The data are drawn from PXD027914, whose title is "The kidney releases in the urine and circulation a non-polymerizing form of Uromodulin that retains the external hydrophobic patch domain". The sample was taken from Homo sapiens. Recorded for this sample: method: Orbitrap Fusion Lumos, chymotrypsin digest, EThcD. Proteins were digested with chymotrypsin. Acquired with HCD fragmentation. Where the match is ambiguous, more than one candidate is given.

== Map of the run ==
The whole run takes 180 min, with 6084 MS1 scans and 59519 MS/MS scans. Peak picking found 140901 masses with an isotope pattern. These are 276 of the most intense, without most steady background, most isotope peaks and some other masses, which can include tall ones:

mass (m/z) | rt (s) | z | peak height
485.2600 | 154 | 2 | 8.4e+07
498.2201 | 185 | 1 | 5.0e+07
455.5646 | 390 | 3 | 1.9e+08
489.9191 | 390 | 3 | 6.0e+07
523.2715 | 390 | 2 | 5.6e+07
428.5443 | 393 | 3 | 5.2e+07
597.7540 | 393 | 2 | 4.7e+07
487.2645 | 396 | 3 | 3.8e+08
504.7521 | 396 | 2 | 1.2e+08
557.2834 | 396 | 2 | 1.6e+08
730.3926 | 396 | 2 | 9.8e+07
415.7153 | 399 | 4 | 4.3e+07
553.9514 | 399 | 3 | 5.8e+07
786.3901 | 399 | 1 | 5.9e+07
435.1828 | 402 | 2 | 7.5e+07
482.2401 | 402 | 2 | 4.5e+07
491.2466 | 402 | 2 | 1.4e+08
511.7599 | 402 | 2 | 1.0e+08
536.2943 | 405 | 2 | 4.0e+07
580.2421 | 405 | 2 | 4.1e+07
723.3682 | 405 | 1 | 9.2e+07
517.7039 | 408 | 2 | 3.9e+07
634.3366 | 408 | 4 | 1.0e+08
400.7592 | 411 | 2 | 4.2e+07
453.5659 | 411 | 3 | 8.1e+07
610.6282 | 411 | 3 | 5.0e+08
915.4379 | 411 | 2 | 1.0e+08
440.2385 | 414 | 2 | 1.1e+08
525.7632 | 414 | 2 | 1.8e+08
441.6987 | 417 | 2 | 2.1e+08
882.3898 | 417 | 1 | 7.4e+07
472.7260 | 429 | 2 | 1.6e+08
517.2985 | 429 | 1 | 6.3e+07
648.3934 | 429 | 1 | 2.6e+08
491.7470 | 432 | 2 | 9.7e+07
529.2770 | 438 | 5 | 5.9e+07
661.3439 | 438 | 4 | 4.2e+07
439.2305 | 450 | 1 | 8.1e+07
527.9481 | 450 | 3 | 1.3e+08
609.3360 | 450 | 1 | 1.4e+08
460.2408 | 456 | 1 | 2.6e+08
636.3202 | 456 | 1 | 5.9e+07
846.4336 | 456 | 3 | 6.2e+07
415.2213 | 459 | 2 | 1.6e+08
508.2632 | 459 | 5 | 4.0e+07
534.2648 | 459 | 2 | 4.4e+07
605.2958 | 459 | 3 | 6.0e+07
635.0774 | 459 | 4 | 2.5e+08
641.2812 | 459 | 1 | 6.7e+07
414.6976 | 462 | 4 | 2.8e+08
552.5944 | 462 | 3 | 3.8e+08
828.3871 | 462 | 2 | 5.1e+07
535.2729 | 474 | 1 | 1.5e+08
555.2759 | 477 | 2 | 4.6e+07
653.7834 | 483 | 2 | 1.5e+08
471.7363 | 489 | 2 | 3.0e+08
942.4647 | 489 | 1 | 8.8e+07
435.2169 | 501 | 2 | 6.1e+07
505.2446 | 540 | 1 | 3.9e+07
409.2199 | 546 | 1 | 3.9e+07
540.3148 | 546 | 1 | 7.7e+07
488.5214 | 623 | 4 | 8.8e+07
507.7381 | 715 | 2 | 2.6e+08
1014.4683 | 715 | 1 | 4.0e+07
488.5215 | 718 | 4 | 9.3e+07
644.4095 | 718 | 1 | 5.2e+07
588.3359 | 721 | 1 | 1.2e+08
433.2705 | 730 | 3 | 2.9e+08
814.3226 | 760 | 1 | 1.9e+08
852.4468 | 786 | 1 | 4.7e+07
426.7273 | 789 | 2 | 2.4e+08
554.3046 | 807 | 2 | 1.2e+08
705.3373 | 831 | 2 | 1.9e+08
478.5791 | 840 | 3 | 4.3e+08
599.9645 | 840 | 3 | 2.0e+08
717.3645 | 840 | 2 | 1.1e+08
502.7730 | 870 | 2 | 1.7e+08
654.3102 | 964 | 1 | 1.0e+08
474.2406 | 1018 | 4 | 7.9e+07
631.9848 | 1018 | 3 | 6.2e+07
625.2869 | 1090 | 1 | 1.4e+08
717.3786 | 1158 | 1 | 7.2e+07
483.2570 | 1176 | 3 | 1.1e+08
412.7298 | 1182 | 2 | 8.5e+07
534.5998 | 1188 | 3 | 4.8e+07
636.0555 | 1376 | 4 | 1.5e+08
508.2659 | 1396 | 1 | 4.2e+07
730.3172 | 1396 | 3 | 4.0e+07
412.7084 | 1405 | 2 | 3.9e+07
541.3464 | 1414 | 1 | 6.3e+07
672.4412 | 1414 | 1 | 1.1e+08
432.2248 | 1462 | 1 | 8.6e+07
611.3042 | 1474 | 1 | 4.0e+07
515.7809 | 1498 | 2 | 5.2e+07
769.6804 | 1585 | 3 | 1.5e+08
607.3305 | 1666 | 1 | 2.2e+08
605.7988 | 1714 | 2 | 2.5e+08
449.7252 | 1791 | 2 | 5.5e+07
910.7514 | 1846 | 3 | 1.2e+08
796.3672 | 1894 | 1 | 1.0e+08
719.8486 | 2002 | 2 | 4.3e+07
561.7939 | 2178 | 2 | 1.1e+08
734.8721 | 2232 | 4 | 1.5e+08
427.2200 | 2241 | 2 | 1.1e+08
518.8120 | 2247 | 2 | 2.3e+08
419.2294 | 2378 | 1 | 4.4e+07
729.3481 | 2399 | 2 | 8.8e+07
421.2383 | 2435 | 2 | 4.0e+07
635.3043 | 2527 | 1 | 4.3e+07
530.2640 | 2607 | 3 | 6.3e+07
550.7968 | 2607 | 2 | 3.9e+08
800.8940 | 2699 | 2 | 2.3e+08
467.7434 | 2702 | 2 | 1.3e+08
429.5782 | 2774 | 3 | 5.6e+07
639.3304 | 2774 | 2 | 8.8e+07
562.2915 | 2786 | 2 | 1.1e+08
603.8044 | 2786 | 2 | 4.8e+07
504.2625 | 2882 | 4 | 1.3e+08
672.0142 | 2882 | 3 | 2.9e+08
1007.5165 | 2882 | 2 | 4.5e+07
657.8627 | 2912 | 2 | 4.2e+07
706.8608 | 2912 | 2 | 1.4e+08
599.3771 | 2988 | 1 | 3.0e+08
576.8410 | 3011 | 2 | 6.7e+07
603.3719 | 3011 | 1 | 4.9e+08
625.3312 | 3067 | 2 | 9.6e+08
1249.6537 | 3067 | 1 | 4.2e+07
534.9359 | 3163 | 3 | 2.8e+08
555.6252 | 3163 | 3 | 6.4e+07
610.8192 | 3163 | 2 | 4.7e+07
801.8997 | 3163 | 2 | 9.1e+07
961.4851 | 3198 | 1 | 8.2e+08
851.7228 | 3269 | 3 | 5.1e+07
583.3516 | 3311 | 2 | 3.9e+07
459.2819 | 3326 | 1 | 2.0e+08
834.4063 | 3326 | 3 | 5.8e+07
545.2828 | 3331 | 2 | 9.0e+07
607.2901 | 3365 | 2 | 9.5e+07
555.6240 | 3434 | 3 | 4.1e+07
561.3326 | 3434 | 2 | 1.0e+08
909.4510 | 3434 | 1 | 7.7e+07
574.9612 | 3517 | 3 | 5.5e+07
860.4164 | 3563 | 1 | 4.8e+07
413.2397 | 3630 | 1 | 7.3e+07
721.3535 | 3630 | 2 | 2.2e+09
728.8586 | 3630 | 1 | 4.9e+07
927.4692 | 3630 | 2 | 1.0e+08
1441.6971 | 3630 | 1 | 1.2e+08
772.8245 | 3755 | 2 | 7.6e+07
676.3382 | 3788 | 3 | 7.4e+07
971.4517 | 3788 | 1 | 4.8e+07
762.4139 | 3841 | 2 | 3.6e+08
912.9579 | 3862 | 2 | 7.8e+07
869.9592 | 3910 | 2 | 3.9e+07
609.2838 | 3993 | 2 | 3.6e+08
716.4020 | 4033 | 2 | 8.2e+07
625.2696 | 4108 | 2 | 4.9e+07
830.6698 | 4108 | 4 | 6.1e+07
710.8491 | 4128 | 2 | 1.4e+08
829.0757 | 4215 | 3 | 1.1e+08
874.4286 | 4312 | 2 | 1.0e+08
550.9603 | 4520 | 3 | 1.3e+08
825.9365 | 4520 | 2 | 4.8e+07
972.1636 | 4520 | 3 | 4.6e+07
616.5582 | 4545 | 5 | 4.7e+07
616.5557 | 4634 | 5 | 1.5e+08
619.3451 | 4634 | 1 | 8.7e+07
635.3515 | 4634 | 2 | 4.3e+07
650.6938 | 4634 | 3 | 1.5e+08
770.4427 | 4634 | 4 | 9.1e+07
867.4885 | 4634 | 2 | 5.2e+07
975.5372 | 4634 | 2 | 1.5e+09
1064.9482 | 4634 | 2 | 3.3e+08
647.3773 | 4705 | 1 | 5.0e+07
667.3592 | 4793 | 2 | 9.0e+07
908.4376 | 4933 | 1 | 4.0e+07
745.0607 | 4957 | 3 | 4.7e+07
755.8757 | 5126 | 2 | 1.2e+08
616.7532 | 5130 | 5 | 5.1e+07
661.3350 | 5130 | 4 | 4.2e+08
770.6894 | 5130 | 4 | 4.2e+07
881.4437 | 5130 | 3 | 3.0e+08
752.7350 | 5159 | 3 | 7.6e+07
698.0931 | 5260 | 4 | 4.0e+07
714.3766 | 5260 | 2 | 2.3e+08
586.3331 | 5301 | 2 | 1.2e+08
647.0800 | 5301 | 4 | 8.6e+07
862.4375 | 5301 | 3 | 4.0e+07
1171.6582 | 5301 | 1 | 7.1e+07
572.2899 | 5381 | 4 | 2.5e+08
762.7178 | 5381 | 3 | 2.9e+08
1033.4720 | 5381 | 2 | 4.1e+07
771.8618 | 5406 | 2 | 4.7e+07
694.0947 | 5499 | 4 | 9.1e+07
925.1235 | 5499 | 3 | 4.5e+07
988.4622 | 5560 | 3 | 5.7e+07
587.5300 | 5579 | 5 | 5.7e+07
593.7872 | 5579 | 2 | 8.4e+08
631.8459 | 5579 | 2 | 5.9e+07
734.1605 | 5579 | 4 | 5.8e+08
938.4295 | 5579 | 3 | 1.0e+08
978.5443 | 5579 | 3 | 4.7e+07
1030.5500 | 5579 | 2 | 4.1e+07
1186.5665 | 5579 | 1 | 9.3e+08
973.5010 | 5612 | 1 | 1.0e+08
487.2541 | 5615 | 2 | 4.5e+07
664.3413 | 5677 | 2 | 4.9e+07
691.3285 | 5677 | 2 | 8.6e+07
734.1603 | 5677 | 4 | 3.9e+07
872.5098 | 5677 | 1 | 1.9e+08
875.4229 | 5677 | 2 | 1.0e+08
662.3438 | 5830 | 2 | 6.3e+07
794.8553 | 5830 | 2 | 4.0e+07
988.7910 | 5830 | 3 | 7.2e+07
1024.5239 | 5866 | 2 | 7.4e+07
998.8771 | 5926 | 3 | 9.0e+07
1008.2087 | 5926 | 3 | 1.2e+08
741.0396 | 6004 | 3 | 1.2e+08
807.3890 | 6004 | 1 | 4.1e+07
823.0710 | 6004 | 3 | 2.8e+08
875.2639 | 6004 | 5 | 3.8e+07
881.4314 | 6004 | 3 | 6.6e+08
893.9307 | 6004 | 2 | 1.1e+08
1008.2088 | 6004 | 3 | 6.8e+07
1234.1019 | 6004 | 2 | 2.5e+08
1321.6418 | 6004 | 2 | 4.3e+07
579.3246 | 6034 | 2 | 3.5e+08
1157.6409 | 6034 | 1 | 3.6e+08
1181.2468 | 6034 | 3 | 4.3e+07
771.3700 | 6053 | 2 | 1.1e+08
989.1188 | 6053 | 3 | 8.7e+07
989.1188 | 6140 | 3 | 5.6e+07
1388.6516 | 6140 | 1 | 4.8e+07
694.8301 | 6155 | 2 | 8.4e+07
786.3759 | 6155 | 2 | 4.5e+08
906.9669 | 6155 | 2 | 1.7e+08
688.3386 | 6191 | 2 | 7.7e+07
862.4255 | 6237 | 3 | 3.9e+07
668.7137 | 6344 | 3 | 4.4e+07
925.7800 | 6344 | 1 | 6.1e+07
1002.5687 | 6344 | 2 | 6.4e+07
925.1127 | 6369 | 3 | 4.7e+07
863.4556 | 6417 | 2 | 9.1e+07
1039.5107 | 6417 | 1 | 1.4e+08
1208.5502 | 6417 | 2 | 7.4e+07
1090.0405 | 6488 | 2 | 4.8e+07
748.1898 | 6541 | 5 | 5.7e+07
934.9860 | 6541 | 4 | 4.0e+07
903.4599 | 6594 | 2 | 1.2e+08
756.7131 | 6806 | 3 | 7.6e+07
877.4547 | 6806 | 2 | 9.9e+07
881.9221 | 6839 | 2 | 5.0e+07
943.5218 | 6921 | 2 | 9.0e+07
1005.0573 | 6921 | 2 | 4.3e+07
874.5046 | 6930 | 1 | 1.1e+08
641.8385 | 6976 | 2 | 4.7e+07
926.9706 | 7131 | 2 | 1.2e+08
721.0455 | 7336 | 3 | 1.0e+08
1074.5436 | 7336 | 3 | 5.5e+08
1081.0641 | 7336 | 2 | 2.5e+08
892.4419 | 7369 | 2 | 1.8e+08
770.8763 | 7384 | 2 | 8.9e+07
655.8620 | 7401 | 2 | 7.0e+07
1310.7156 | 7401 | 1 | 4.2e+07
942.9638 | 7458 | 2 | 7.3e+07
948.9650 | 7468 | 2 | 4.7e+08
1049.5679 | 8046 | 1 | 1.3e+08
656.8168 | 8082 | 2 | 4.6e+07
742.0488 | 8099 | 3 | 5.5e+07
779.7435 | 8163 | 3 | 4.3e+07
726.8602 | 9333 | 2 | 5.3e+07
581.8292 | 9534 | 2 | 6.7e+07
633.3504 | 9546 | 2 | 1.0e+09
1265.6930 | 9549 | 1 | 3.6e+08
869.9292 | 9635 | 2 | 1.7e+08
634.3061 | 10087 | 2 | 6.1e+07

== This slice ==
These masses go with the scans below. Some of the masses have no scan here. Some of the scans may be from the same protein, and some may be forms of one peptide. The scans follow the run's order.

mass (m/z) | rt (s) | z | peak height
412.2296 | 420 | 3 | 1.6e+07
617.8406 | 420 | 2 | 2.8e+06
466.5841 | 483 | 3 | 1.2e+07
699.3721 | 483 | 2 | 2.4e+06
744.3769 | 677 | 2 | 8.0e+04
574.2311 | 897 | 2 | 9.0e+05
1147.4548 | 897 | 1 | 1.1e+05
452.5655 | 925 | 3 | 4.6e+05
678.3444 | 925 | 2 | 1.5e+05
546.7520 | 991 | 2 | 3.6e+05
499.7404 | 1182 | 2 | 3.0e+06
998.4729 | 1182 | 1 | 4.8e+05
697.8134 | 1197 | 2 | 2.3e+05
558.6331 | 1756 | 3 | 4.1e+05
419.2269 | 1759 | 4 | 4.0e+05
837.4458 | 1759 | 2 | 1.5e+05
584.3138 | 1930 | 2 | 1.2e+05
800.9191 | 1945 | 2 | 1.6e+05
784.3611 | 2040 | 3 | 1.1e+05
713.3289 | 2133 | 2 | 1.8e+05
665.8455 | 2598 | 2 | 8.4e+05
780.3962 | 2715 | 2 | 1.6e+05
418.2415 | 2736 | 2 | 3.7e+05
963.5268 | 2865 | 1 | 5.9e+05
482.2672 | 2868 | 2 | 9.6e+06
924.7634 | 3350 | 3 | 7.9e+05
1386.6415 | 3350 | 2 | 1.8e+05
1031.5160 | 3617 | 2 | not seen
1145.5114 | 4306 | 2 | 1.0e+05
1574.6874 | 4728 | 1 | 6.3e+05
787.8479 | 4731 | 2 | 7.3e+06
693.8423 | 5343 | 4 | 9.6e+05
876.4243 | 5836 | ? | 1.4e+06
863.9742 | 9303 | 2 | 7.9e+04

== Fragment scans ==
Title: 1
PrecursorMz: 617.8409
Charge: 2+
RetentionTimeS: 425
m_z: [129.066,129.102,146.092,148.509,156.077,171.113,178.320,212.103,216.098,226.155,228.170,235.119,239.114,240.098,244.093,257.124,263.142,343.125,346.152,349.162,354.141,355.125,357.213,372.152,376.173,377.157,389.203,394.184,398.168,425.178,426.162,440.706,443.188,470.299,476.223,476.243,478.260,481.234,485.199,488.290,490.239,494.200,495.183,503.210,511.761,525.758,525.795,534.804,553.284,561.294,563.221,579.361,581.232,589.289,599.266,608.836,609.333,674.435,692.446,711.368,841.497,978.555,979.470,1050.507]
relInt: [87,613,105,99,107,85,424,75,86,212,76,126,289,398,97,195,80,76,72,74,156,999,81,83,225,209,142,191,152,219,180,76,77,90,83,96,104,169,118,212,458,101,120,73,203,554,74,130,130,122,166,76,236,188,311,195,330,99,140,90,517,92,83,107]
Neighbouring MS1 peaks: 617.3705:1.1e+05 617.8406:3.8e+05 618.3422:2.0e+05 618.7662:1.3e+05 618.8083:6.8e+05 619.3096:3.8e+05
Candidate: QQHPGKAPKLM (confidence 85%)
Assignments:
841.497,y8
240.098,b2-NH3
609.333,p-NH3^2
239.114,b2-H2O
376.173,b3-H2O
488.290,y4
377.157,b3-NH3
608.836,p-H2O^2
257.124,b2
394.184,b3
534.804,b10-NH3^2
478.260,b9-NH3^2
978.555,y9
263.142,y2
579.361,internal PGKAPK

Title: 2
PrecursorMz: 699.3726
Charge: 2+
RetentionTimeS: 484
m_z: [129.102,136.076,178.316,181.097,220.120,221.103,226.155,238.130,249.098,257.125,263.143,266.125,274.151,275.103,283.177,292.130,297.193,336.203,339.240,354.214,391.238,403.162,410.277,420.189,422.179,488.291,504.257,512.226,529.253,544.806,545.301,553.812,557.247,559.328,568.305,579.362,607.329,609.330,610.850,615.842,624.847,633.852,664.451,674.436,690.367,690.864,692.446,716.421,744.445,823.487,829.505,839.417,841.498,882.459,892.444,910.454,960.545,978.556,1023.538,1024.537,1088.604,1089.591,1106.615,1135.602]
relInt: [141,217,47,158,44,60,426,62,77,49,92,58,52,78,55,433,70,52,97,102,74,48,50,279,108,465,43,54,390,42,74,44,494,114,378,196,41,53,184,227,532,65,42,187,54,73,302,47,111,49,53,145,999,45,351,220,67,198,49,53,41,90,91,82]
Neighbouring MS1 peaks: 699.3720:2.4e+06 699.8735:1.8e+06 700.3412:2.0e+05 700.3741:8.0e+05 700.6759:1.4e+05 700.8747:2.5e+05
Against scan 1, this peptide measures about 163.06 Da heavier. The peaks in common include scan 1's y2, y4, y8 and y9. Moved by the same mass: that scan's b2 to 420.189 (b3 here), b3 to 557.247 (b4 here).
Candidate: YQQHPGKAPKLM (confidence 99%)
Assignments:
841.498,y8
624.847,b11^2
557.247,b4
488.291,y4
292.130,b2
226.155,internal PK
529.253,a4
568.305,b10^2
892.444,b8-H2O
420.189,b3
615.842,b11-H2O^2
910.454,b8
136.076,imm. Y
978.556,y9
579.362,internal PGKAPK
839.417,b7
559.328,y5
744.445,y7
354.214,internal PGKA
339.240,internal PKL
263.143,y2
1106.615,y10
1089.591,y10-NH3
1135.602,b10
275.103,b2-NH3
545.301,y10-NH3^2
391.238,y3
690.864,p-NH3^2
297.193,internal KAP
238.130,internal QH-CO
266.125,internal QH
283.177,internal PGK
690.367,p-H2O^2
609.330,y11-NH3^2
410.277,internal APKL
257.125,internal QQ
403.162,b3-NH3
882.459,a8
553.812,y10^2
504.257,b9^2

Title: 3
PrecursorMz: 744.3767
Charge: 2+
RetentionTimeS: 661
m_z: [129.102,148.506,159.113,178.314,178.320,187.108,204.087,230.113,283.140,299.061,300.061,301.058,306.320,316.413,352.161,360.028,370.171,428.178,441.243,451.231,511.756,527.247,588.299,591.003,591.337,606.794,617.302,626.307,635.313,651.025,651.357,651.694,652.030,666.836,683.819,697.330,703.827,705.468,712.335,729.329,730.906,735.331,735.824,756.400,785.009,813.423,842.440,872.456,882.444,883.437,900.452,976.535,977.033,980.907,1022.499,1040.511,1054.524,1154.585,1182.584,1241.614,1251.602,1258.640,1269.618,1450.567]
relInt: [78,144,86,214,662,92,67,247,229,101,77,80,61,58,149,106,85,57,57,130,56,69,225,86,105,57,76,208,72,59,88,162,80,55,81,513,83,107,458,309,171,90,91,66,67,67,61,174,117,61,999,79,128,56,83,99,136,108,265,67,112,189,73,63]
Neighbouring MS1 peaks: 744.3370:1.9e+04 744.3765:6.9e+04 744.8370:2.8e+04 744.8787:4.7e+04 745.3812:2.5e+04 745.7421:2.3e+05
Candidate: TQPRSVSGSPGQSVT (confidence 99%)
Assignments:
900.452,b9
1182.584,b12
230.113,b2
283.140,internal PGQ
588.299,y6
626.307,b13-H2O^2
1258.640,y13
872.456,a9
1054.524,b11
882.444,b9-H2O
1251.602,b13-H2O
1154.585,a12
651.357,b6-H2O
370.171,internal SPGQ
1269.618,b13
635.313,b13^2
1241.614,y13-NH3
813.423,b8
756.400,b7

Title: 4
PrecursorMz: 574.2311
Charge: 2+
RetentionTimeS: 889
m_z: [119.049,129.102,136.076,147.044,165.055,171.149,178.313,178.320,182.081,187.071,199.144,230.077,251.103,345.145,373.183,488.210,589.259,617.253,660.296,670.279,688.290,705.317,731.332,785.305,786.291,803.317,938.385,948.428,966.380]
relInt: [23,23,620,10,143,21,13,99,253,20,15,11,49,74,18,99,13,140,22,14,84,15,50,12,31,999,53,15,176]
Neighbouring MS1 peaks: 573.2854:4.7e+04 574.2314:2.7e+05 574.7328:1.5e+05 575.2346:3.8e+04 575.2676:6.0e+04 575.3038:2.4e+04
Candidate: RSEDEADYY (confidence 99%)
Assignments:
803.317,b7
136.076,imm. Y
182.081,y1
966.380,b8
617.253,b5
488.210,b4
688.290,b6
345.145,y2
938.385,a8
786.291,b7-NH3
660.296,a6
187.071,internal AD
373.183,b3
670.279,b6-H2O
589.259,a5
785.305,b7-H2O

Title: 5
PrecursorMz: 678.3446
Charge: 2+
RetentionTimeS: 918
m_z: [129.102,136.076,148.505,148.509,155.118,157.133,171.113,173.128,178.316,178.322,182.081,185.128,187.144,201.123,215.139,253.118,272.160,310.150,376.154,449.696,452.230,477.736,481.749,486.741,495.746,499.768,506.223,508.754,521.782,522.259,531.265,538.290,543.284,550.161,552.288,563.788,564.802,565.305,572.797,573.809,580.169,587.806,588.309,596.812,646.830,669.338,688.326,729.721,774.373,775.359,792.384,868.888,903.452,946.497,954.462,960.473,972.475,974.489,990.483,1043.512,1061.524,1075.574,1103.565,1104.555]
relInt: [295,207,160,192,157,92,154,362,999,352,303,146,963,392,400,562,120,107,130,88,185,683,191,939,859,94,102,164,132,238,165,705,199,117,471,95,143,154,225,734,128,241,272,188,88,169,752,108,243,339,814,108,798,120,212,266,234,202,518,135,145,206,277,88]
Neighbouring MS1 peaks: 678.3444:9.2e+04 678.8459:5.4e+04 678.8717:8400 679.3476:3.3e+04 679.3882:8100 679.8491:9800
Candidate: TISRDDSKSIAY (confidence 99%)
Assignments:
187.144,a2
486.741,b9-H2O^2
495.746,b9^2
903.452,b8
688.326,b6
253.118,y2
990.483,b9
552.288,b10^2
215.139,b2
201.123,internal IS
173.128,internal IS-CO
775.359,b7
182.081,y1
1103.565,b10
588.309,b11^2 iso1
587.806,b11^2
972.475,b9-H2O
136.076,imm. Y
1075.574,a10
543.284,b10-H2O^2
452.230,b8^2
669.338,p-H2O^2
185.128,internal IA
272.160,internal SIA
157.133,internal IA-CO

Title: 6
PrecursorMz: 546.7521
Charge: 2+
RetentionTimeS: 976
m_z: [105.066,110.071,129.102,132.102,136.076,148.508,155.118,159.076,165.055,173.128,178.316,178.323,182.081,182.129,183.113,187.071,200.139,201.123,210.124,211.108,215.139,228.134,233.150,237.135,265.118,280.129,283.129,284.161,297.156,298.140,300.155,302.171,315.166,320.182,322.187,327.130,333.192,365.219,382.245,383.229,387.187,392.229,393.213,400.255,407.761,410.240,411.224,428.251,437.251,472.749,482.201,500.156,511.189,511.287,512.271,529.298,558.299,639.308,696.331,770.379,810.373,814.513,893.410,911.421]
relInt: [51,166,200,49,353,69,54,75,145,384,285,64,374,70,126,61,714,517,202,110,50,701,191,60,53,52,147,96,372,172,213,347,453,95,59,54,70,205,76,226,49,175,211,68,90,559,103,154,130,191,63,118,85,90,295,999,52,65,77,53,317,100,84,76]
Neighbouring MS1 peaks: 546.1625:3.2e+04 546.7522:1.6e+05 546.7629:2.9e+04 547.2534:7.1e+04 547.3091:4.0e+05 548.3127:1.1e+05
Candidate: SLVHSDGNTY (confidence 99%)
Assignments:
201.123,b2
173.128,a2
182.081,y1
136.076,imm. Y
810.373,b8
110.071,imm. H
283.129,y2
437.251,b4
183.113,b2-H2O
893.410,b9-H2O
696.331,b7
911.421,b9
639.308,b6
265.118,y2-H2O

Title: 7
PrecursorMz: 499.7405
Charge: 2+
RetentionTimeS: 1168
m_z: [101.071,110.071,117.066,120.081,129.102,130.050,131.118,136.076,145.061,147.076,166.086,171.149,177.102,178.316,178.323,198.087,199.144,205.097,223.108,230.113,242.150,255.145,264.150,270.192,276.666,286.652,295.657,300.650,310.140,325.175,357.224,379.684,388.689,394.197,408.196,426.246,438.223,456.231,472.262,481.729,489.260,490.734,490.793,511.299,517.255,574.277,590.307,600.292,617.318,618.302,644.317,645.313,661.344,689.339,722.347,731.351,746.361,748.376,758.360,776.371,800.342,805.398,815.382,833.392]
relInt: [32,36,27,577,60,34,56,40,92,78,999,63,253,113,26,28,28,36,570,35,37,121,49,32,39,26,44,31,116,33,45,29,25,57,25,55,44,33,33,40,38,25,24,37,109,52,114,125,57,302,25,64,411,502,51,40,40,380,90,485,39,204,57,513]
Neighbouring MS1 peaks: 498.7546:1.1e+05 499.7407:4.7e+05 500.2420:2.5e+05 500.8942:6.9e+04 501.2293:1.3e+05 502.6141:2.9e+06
Candidate: RLSC[+57.0215]TASGF (confidence 99%)
Assignments:
166.086,y1
120.081,imm. F
223.108,y2
833.392,b8
689.339,b6
776.371,b7
661.344,a6
748.376,a7
618.302,b5
805.398,a8
600.292,b5-H2O
310.140,y3
590.307,a5
517.255,b4
145.061,internal SG
758.360,b7-H2O
815.382,b8-H2O
357.224,b3
489.260,a4
205.097,y2-H2O
270.192,b2
300.650,b5-H2O^2
379.684,b7-H2O^2
117.066,internal SG-CO
388.689,b7^2
490.734,p-H2O^2
408.196,b8-H2O^2

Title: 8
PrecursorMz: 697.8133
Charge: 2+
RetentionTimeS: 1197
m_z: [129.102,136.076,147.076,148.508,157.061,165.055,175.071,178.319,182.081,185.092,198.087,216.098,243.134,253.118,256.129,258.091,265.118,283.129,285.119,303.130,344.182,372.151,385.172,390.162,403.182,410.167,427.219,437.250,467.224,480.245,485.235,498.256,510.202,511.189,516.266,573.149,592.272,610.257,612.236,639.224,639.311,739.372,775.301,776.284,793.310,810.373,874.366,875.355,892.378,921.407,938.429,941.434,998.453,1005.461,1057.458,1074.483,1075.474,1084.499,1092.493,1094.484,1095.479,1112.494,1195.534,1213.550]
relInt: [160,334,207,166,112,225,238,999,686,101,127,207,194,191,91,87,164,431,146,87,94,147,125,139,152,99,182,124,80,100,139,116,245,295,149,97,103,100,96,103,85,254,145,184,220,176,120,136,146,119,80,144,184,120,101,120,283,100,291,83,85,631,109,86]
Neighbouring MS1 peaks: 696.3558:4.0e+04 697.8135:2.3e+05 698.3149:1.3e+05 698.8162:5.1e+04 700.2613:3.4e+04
Compared with scan 6, the neutral mass is about 302.12 Da heavier. Recurring here: that scan's y1 and y2. Moved by the same mass: scan 6's b4 to 739.372 (b7 here), b6 to 941.434 (b9 here), b7 to 998.453 (b10 here), b8 to 1112.494 (b11 here), b9 to 1213.550 (b12 here).
Candidate: SSQSLVHSDGNTY (confidence 99%)
Assignments:
182.081,y1
1112.494,b11
283.129,y2
136.076,imm. Y
1092.493,y10
1075.474,y10-NH3
739.372,b7
175.071,b2
793.310,y7
147.076,a2
216.098,internal SQ
776.284,y7-NH3
998.453,b10
265.118,y2-H2O
372.151,b4-H2O
892.378,y8
285.119,b3-H2O
775.301,y7-H2O
941.434,b9
390.162,b4
485.235,b5-H2O
875.355,y8-NH3
198.087,internal SQ-H2O
437.250,internal SLVH
1005.461,y9
1074.483,y10-H2O
874.366,y8-H2O
157.061,b2-H2O
1195.534,b12-H2O
639.224,y6-NH3
1084.499,a11
303.130,b3
1213.550,b12
1095.479,b11-NH3
1094.484,b11-H2O

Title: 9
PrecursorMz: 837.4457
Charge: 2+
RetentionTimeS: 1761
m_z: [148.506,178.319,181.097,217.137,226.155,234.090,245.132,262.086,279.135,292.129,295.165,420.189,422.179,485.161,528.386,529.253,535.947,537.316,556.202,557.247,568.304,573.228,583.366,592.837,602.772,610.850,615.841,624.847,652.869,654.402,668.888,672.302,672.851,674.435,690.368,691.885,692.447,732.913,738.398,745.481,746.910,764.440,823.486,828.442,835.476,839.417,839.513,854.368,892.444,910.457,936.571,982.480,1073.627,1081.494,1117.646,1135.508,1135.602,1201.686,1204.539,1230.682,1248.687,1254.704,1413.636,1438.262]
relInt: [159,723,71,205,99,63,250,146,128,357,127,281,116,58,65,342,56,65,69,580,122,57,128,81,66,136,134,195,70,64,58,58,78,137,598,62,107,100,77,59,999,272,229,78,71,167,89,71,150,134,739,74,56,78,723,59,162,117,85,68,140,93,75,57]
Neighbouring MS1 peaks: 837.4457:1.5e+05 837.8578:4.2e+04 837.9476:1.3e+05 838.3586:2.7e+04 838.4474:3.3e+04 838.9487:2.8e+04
Against scan 2, this peptide measures about 276.15 Da heavier. Recurring here: scan 2's b2, b3, b4, b7, b8, b10, b10^2 and b11^2. Shifted by that mass, divided by the ion's charge: that scan's y4 to 764.440 (y6 here), y5 to 835.476 (y7 here), y8 to 1117.646 (y10 here), y9 to 1254.704 (y11 here), y10^2 to 691.885 (y12^2 here).
Candidate: YQQHPGKAPKLMIY (confidence 99%)
Assignments:
746.910,b13^2
1117.646,y10
690.368,b12^2
557.247,b4
292.129,b2
529.253,a4
420.189,b3
764.440,y6
245.132,internal LM
217.137,internal LM-CO
624.847,b11^2
839.417,b7
1135.602,b10
892.444,b8-H2O
1248.687,b11
910.457,b8
615.841,b11-H2O^2
583.366,internal PKLMI
295.165,y2
568.304,b10^2
226.155,internal PK
1254.704,y11
828.442,p-H2O^2
738.398,b13-NH3^2
835.476,y7
1230.682,b11-H2O
691.885,y12^2

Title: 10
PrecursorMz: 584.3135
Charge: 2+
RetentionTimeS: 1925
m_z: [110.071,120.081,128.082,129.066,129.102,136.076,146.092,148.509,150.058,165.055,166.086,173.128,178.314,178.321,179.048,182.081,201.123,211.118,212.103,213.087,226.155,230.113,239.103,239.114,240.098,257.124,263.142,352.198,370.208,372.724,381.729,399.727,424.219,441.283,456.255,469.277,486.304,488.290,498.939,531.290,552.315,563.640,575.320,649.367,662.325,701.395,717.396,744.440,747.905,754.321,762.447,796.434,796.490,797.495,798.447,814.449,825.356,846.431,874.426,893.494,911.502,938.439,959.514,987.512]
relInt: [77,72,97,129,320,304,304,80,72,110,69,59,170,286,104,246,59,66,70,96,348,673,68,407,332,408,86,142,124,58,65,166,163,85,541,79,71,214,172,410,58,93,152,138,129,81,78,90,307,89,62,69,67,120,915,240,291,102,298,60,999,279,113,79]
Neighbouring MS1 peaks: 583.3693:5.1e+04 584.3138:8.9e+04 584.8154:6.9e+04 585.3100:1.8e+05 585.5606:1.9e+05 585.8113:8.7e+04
Candidate: QQPPGTAPKLM (confidence 99%)
Assignments:
911.502,y9
230.113,internal GTA
456.255,y9^2
257.124,b2
239.114,b2-H2O
240.098,b2-NH3
814.449,y8
488.290,y4
424.219,internal PPGTA
662.325,b7-H2O
263.142,y2
717.396,y7
150.058,y1
212.103,internal GTA-H2O
796.434,y8-H2O
893.494,y9-H2O
552.315,internal PGTAPK

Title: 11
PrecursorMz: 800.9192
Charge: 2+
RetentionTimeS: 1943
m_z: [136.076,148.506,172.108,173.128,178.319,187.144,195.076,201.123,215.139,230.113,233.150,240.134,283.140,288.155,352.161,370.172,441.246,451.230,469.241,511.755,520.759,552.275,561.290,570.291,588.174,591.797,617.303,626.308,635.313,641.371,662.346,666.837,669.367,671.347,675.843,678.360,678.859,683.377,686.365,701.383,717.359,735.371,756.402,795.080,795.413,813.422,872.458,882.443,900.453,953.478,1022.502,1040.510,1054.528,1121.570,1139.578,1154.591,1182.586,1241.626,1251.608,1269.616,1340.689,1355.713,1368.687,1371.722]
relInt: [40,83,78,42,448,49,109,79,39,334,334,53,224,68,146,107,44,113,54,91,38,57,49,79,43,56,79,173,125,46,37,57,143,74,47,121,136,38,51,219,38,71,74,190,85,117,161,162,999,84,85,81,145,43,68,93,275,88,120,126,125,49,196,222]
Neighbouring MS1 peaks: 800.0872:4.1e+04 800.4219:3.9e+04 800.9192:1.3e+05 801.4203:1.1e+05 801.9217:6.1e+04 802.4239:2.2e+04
Relative to scan 3, this peptide measures about 113.09 Da heavier. Shared peaks include that scan's b2, b7, b8, b9, b11, b12, b13 and b13^2. Moved by the same mass: that scan's y6 to 701.383 (y7 here), y13 to 1371.722 (y14 here).
Candidate: TQPRSVSGSPGQSVTI (confidence 99%)
Assignments:
900.453,b9
230.113,b2
233.150,y2
1182.586,b12
283.140,internal PGQ
1371.722,y14
701.383,y7
1368.687,b14
626.308,b13-H2O^2
882.443,b9-H2O
872.458,a9
1054.528,b11
669.367,b6
1269.616,b13
1340.689,a14
635.313,b13^2
1251.608,b13-H2O
813.422,b8
370.172,internal SPGQ
1154.591,a12
1241.626,a13
795.413,b8-H2O
201.123,internal VT
570.291,internal PGQSVT
756.402,b7
735.371,b15^2
288.155,internal SVT
591.797,b12^2
469.241,internal PGQSV
686.365,y14^2
675.843,b14-H2O^2
641.371,a6
173.128,internal VT-CO
215.139,y2-H2O
683.377,y7-H2O

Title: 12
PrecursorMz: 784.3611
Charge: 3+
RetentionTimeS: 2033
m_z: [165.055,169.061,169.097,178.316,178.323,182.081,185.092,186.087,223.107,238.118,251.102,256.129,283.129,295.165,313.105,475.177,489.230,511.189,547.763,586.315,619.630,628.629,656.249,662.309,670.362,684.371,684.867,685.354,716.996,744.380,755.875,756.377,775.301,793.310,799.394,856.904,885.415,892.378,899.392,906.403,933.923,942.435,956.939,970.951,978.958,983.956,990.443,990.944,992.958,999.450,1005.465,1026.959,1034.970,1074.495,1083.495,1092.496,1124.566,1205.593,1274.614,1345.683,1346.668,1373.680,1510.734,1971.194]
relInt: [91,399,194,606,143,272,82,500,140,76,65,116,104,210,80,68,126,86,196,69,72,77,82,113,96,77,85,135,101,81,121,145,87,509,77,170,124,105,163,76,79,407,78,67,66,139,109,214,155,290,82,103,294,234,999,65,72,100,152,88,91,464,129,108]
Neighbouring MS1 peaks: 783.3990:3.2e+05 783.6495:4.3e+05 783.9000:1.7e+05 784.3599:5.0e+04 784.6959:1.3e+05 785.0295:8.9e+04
Compared with scan 8, the neutral mass is about 956.45 Da heavier. The peaks in common include scan 8's y1, y2, y7, y8, y9 and y10.
Candidate: GQPASISC[+57.0215]RSSQSLVHSDGNTY (confidence 90%)
Assignments:
1083.495,y20^2
793.310,y7
186.087,b2
169.061,b2-NH3
1034.970,b20^2
999.450,y18^2
182.081,y1
990.944,y18-NH3^2
169.097,internal PA
899.392,y16^2
256.129,internal PAS
990.443,y18-H2O^2
892.378,y8
283.129,y2
775.301,y7-H2O
656.249,y6
1005.465,y9
238.118,internal PAS-H2O
1092.496,y10

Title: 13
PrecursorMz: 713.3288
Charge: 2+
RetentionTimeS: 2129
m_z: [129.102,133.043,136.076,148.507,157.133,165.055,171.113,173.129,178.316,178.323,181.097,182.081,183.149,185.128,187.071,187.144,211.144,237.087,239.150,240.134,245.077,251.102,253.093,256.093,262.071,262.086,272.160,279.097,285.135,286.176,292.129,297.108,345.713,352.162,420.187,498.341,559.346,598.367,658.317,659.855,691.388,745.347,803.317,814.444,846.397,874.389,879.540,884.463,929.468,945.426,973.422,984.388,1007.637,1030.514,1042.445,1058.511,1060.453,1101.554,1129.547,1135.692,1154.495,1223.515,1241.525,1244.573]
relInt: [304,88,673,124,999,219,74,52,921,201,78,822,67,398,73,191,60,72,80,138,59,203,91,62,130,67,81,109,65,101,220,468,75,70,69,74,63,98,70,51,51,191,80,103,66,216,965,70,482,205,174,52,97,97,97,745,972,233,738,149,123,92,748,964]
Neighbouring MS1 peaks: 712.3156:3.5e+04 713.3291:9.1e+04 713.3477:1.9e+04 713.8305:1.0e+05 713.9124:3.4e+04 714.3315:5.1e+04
Candidate: AISGLRSEDEADY (confidence 99%)
Assignments:
157.133,a2
1244.573,b12
182.081,y1
1241.525,y11
1058.511,b10
1129.547,b11
136.076,imm. Y
929.468,b9
297.108,y2
185.128,b2
1101.554,a11
1154.495,y10
279.097,y2-H2O
814.444,b8
598.367,b6
1030.514,a10
1223.515,y11-H2O
272.160,b3
171.113,internal GL
187.071,internal AD
245.077,internal ED
984.388,y8

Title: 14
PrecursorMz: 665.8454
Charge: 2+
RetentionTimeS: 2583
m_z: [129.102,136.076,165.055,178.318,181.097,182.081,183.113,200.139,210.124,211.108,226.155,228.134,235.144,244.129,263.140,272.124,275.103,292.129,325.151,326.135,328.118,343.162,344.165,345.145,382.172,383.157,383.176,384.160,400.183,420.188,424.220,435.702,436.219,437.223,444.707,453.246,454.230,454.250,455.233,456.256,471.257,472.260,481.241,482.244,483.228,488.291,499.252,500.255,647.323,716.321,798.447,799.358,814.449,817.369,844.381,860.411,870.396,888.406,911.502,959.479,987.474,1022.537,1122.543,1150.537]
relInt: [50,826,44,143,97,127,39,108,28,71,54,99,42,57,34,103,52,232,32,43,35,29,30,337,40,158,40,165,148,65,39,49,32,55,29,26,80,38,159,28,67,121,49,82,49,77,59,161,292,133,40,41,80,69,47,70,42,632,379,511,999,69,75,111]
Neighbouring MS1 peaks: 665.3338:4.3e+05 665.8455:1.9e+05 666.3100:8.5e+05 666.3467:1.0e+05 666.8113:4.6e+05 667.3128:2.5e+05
Against scan 10, the neutral mass is about 163.06 Da heavier. The peaks in common include that scan's y2, y4, y8, y9 and y9^2. Moved by the same mass: that scan's b2 to 420.188 (b3 here).
Candidate: YQQPPGTAPKLM (confidence 90%)
Assignments:
136.076,imm. Y
911.502,y9
292.129,b2
814.449,y8
488.291,y4
1022.537,y10-NH3
420.188,b3
275.103,b2-NH3
424.220,internal PPGTA
263.140,y2
456.256,y9^2

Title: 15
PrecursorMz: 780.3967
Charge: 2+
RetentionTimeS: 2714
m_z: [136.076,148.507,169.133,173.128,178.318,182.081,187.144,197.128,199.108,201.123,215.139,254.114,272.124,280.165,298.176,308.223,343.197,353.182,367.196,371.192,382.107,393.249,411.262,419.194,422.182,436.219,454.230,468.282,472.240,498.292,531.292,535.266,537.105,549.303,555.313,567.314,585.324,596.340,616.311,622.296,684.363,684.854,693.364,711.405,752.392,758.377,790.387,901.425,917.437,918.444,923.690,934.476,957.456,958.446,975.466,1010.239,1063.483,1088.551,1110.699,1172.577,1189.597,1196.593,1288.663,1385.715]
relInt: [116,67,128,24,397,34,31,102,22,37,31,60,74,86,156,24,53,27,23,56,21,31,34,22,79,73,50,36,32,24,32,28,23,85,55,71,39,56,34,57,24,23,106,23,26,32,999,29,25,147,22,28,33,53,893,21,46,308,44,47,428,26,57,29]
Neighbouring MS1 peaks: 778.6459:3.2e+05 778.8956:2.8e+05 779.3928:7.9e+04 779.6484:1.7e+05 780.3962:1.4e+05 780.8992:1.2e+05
Candidate: SSPVTLGQPASISC[+57.0215]R (confidence 99%)
Assignments:
790.387,y7
975.466,y9
1189.597,y11
1088.551,y10
298.176,internal PVT
918.444,y8
169.133,internal PV-CO
693.364,y13^2
197.128,internal PV
280.165,internal PVT-H2O
422.182,y3
272.124,b3
567.314,b6-H2O
254.114,b3-H2O
1288.663,y12
622.296,y5
371.192,b4
596.340,internal PVTLGQ
343.197,a4
958.446,y9-NH3
454.230,b5-H2O
1172.577,y11-NH3
585.324,b6
201.123,internal VT
468.282,internal PVTLG
411.262,internal PVTL
957.456,y9-H2O
472.240,b5
187.144,internal TL-CO
215.139,internal TL
1385.715,y13
901.425,y8-NH3
535.266,y4
353.182,b4-H2O
752.392,b8-H2O
684.363,y13-H2O^2
173.128,internal VT-CO
684.854,y13-NH3^2

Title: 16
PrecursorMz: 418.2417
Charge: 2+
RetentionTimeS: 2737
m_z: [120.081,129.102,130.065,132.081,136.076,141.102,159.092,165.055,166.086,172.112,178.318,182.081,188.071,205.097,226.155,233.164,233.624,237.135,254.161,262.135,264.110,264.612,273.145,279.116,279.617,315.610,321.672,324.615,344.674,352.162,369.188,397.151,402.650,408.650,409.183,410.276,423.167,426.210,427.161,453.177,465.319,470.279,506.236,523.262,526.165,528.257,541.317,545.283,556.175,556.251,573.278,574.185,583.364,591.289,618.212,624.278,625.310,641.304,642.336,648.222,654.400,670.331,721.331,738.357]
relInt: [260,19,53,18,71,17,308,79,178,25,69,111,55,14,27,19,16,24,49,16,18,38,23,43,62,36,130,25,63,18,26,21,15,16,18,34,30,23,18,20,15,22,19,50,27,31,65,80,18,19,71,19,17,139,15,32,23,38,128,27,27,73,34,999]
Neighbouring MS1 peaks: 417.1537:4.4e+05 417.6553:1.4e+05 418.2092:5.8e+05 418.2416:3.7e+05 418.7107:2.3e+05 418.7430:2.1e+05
Candidate: unknown

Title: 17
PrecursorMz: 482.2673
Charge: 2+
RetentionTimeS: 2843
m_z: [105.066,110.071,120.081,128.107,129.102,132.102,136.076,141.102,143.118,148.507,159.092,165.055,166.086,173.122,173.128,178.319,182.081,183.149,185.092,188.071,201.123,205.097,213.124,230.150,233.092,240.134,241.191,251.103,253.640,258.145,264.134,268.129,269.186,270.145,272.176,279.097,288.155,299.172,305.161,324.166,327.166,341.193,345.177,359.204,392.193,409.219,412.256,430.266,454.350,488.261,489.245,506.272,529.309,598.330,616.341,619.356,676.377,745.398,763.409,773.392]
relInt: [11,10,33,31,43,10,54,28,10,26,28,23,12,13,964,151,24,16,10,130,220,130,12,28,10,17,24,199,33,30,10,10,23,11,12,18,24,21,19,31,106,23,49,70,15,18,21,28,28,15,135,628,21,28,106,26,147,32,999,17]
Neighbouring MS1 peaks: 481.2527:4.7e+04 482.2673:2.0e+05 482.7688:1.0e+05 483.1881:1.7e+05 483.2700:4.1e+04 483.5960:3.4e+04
Candidate: SISGIPSRF (confidence 99%)
Assignments:
763.409,y7
173.128,a2
506.272,y4
201.123,b2
676.377,y6
489.245,y4-NH3
327.166,b4-H2O
345.177,b4
253.640,y4^2
120.081,imm. F
745.398,y7-H2O
258.145,internal ISG
619.356,y5
288.155,b3
341.193,internal PSR
305.161,y2-NH3
409.219,y3
240.134,internal ISG-H2O
488.261,y4-H2O
392.193,y3-NH3
166.086,y1
270.145,b3-H2O
185.092,internal PS

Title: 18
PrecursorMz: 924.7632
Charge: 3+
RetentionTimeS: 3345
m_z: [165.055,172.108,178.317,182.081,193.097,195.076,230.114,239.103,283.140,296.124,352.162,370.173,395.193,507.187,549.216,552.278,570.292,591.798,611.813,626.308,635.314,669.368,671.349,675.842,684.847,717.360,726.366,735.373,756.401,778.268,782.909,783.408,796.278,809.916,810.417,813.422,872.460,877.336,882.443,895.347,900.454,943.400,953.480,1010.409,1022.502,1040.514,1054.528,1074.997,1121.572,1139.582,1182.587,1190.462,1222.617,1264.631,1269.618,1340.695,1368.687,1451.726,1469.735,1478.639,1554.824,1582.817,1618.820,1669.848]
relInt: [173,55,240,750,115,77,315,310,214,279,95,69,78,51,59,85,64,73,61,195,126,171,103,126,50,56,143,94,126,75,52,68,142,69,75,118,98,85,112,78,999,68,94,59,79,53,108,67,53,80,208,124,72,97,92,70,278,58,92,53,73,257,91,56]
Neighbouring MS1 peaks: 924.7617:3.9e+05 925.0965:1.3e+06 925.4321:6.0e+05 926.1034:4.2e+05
Relative to scan 11, the neutral mass is about 1171.44 Da heavier. Recurring here: that scan's b9, b11, b12, b12^2, b13, b13^2, b14 and b15^2.
Candidate: TQPRSVSGSPGQSVTISC[+57.0215]TGTSSDVGGY (confidence 99%)
Assignments:
900.454,b9
182.081,y1
230.114,b2
239.103,y2
296.124,y3
1368.687,b14
1582.817,b16
283.140,internal PGQ
1182.587,b12
626.308,b13-H2O^2
669.368,b6
726.366,b15-H2O^2
756.401,b7
635.314,b13^2
675.842,b14-H2O^2
1190.462,y12
813.422,b8
882.443,b9-H2O
1054.528,b11
872.460,a9
735.373,b15^2
1269.618,b13
1469.735,b15
395.193,y4
1554.824,a16
591.798,b12^2
1340.695,a14
370.173,internal SPGQ
783.408,b16-H2O^2 iso1
943.400,y10
570.292,internal PGQSVT
1451.726,b15-H2O
1669.848,b17
782.909,b16-H2O^2
684.847,b14^2

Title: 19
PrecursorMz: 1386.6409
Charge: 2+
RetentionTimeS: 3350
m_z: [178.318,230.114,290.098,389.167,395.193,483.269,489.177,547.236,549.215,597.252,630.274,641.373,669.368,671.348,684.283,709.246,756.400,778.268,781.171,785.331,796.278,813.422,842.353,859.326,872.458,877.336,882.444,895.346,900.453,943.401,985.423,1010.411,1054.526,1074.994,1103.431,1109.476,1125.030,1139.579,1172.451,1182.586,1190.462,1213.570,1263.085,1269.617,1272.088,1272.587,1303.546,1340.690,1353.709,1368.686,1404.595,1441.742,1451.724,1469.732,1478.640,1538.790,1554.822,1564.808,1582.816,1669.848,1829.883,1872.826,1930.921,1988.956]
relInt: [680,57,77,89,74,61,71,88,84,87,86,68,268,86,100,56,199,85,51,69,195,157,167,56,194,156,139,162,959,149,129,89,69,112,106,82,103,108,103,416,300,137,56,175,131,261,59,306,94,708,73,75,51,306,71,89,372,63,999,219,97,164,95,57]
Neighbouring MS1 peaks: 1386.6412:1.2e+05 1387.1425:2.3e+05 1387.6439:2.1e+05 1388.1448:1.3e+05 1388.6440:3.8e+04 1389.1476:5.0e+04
Same neutral mass as scan 18, at another charge and at about the same time. Recurring here: scan 18's b13, b14, b15, b16, b17, y4, y10 and y12.
Candidate: TQPRSVSGSPGQSVTISC[+57.0215]TGTSSDVGGY (confidence 99%)
Assignments:
1582.816,b16
900.453,b9
1368.686,b14
1182.586,b12
1554.822,a16
1340.690,a14
1469.732,b15
1190.462,y12
669.368,b6
1272.587,y26^2 iso1
1669.848,b17
756.400,b7
872.458,a9
1269.617,b13
842.353,y9
1872.826,y19
813.422,b8
943.401,y10
882.444,b9-H2O
1272.088,y26^2
1103.431,y11
1172.451,y12-H2O
684.283,y7
1829.883,b18
1930.921,b19
389.167,internal SSDV
597.252,y6
290.098,internal SSD
1441.742,a15
395.193,y4
1404.595,y14
1054.526,b11
785.331,y8
641.373,a6
1564.808,b16-H2O
483.269,b4
1303.546,y13
230.114,b2
1263.085,y26-H2O^2
1451.724,b15-H2O

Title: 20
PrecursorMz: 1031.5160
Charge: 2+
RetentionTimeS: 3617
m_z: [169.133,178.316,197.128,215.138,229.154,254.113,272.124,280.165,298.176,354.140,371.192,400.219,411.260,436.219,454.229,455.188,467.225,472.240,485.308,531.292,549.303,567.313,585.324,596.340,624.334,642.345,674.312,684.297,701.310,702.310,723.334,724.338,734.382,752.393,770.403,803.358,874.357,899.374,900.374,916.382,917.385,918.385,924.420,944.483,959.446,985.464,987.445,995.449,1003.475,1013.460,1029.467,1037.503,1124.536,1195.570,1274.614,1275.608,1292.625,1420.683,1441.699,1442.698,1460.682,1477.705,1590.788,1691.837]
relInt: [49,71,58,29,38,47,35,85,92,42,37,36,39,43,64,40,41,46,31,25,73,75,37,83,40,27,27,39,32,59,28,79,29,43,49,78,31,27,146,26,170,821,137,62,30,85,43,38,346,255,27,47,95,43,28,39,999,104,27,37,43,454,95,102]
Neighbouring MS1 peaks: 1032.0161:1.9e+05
Compared with scan 15, the neutral mass is about 502.24 Da heavier. Recurring here: that scan's b3, b4, b5 and b6. Shifted by that mass: scan 15's y3 to 924.420 (y8 here), y4 to 1037.503 (y9 here), y5 to 1124.536 (y10 here), y7 to 1292.625 (y12 here), y8 to 1420.683 (y13 here).
Candidate: SSPVTLGQPASISC[+57.0215]RSSQSL (confidence 99%)
Assignments:
1292.625,y12
1477.705,y14
924.420,y8
1420.683,y13
1691.837,y16
1590.788,y15
1124.536,y10
298.176,internal PVT
280.165,internal PVT-H2O
596.340,internal PVTLGQ
567.313,b6-H2O
454.229,b5-H2O
944.483,y18^2
197.128,internal PV
169.133,internal PV-CO
770.403,b8
1037.503,y9
254.113,b3-H2O
472.240,b5
752.393,b8-H2O
1195.570,y11
1460.682,y14-NH3
624.334,b7-H2O
1275.608,y12-NH3
411.260,internal PVTL
371.192,b4
585.324,b6
400.219,internal TLGQ
272.124,b3
215.138,internal TL
1274.614,y12-H2O
642.345,b7

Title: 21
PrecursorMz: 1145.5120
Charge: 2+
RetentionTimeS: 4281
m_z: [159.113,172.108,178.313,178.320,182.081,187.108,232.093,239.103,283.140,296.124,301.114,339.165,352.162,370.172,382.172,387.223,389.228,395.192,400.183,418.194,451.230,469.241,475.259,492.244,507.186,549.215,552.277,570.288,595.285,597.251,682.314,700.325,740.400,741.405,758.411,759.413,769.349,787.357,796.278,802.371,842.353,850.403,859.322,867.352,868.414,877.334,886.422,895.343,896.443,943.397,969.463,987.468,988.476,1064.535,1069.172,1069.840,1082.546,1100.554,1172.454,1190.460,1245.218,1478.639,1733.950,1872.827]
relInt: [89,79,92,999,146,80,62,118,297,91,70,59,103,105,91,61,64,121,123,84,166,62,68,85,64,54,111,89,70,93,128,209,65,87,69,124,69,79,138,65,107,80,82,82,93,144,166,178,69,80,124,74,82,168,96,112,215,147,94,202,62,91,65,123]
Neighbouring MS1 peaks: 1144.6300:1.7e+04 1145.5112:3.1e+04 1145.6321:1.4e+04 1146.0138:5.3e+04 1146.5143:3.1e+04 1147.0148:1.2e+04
Against scan 19, this peptide measures about 482.26 Da lighter. The peaks in common include scan 19's y4, y6, y9, y10, y12 and y19. Shifted by that mass: scan 19's b6 to 187.108 (b2 here), b9 to 418.194 (b5 here), b12 to 700.325 (b8 here), b13 to 787.357 (b9 here), b14 to 886.422 (b10 here).
Candidate: SVSGSPGQSVTISC[+57.0215]TGTSSDVGGY (confidence 99%)
Assignments:
283.140,internal PGQ
1082.546,b12-H2O
700.325,b8
1190.460,y12
886.422,b10
1100.554,b12
182.081,y1
682.314,b8-H2O
969.463,b11-H2O
1872.827,y19
400.183,b5-H2O
395.192,y4
239.103,y2
842.353,y9
370.172,internal SPGQ
1172.454,y12-H2O
597.251,y6
868.414,b10-H2O
296.124,y3
570.288,internal PGQSVT
159.113,a2
418.194,b5
988.476,b11 iso1
187.108,b2
943.397,y10
787.357,b9
987.468,b11
769.349,b9-H2O
469.241,internal PGQSV
232.093,internal SGS

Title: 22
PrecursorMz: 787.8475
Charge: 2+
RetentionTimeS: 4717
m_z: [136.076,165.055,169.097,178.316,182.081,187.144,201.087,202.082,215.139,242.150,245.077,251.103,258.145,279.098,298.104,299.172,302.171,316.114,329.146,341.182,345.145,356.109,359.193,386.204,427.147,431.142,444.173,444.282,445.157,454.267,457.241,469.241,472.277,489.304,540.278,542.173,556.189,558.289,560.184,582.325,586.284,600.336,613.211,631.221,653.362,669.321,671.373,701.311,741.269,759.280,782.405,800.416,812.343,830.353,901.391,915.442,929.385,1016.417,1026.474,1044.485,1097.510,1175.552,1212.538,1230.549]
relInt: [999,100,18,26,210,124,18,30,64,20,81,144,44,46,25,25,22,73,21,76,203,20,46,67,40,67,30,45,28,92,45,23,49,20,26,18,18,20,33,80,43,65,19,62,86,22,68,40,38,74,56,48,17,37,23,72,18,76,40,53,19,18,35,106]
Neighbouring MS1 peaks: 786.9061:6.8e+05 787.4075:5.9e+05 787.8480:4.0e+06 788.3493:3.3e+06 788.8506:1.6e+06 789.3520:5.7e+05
Candidate: TISGLQAEDEADYY (confidence 99%)
Assignments:
136.076,imm. Y
182.081,y1
345.145,y2
251.103,internal DY-CO
187.144,a2
1230.549,b12
454.267,b5-H2O
653.362,b7-H2O
245.077,internal ED
582.325,b6-H2O
341.182,b4-H2O
316.114,internal AED
915.442,b9
671.373,b7
386.204,internal SGLQ
431.142,internal DEAD
600.336,b6
215.139,b2
782.405,b8-H2O
1044.485,b10
472.277,b5
800.416,b8
359.193,b4
279.098,internal DY
444.282,a5
258.145,internal ISG
1026.474,b10-H2O
1212.538,b12-H2O
444.173,internal QAED
445.157,internal AEDE
299.172,internal GLQ
298.104,internal AED-H2O
302.171,b3
329.146,internal QAE
242.150,internal LQ
1097.510,b11-H2O
201.087,internal AE

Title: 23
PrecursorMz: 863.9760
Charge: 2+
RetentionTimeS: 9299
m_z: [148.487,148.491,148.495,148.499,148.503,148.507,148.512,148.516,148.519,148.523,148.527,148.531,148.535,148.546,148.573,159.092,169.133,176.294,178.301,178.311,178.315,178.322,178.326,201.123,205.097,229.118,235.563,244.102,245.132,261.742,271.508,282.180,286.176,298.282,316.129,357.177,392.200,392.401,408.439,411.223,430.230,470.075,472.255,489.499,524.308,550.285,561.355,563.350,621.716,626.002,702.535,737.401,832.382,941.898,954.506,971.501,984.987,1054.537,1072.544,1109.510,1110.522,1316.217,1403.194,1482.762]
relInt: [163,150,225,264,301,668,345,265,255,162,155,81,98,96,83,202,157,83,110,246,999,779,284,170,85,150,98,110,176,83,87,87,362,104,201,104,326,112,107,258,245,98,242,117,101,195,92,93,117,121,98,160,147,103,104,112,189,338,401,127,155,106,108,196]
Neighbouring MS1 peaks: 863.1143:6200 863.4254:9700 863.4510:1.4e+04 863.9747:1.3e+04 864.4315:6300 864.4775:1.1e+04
Candidate: no reliable match

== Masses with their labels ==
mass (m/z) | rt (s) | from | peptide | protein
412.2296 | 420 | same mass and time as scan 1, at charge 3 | QQHPGKAPKLM | IGLV2-11 (or a close relative)
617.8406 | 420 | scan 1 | QQHPGKAPKLM | IGLV2-11 (or a close relative)
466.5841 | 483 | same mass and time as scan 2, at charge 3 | YQQHPGKAPKLM | IGLV2-11 (or a close relative)
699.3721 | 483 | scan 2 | YQQHPGKAPKLM | IGLV2-11 (or a close relative)
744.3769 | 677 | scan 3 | TQPRSVSGSPGQSVT | IGLV2-11
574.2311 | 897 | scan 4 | RSEDEADYY | IGLV1-47
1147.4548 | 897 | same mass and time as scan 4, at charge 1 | RSEDEADYY | IGLV1-47
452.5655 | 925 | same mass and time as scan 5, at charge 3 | TISRDDSKSIAY | IGHV3-49
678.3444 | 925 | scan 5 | TISRDDSKSIAY | IGHV3-49
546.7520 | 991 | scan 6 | SLVHSDGNTY | IGKV2-24 (or a close relative)
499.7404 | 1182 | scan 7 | RLSC[+57.0215]TASGF | IGHV3-49
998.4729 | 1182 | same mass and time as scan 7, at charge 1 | RLSC[+57.0215]TASGF | IGHV3-49
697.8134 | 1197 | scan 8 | SSQSLVHSDGNTY | IGKV2-24 (or a close relative)
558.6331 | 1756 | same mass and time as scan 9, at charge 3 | YQQHPGKAPKLMIY | IGLV2-11 (or a close relative)
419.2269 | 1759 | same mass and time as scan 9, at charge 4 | YQQHPGKAPKLMIY | IGLV2-11 (or a close relative)
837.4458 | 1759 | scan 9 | YQQHPGKAPKLMIY | IGLV2-11 (or a close relative)
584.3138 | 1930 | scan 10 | QQPPGTAPKLM | IGLV2-18
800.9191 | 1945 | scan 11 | TQPRSVSGSPGQSVTI | IGLV2-11
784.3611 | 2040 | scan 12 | GQPASISC[+57.0215]RSSQSLVHSDGNTY | IGKV2-24
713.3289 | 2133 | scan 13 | AISGLRSEDEADY | IGLV1-47
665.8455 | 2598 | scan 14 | YQQPPGTAPKLM | IGLV2-18
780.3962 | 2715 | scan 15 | SSPVTLGQPASISC[+57.0215]R | IGKV2-24
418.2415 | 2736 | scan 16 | unknown | -
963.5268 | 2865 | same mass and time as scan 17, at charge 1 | SISGIPSRF | -
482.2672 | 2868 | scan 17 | SISGIPSRF | -
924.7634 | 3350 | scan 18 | TQPRSVSGSPGQSVTISC[+57.0215]TGTSSDVGGY | IGLV2-11
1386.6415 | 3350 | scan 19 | TQPRSVSGSPGQSVTISC[+57.0215]TGTSSDVGGY | IGLV2-11
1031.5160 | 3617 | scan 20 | SSPVTLGQPASISC[+57.0215]RSSQSL | IGKV2-24
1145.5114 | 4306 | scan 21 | SVSGSPGQSVTISC[+57.0215]TGTSSDVGGY | IGLV2-11
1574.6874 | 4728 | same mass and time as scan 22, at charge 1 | TISGLQAEDEADYY | IGLV2-11 (or a close relative)
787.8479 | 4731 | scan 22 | TISGLQAEDEADYY | IGLV2-11 (or a close relative)
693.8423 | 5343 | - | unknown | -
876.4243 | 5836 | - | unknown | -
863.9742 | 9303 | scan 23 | unknown | -

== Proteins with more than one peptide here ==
- Scans 1, 2, 3, 9, 11, 18, 19, 21 and 22: 8 peptides of Immunoglobulin lambda variable 2-11 (IGLV2-11, P01706). These scans cover residues 24-51, 57-70 and 95-108 of its 119 residues. 4 of the peptides could also come from a close relative.
- Scans 4 and 13: 2 peptides of Immunoglobulin lambda variable 1-47 (IGLV1-47, P01700). These scans cover residues 94-107 of its 117 residues.
- Scans 5 and 7: 2 peptides of Immunoglobulin heavy variable 3-49 (IGHV3-49, A0A0A0MS15). These scans cover residues 38-46 and 90-101 of its 119 residues.
- Scans 6, 8, 12, 15 and 20: 5 peptides of Immunoglobulin kappa variable 2-24 (IGKV2-24, A0A0C4DH68). These scans cover residues 30-57 of its 120 residues. 2 of the peptides could also come from a close relative.
- Scans 10 and 14: 2 peptides of Immunoglobulin lambda variable 2-18 (IGLV2-18, A0A075B6J9). These scans cover residues 57-68 of its 118 residues.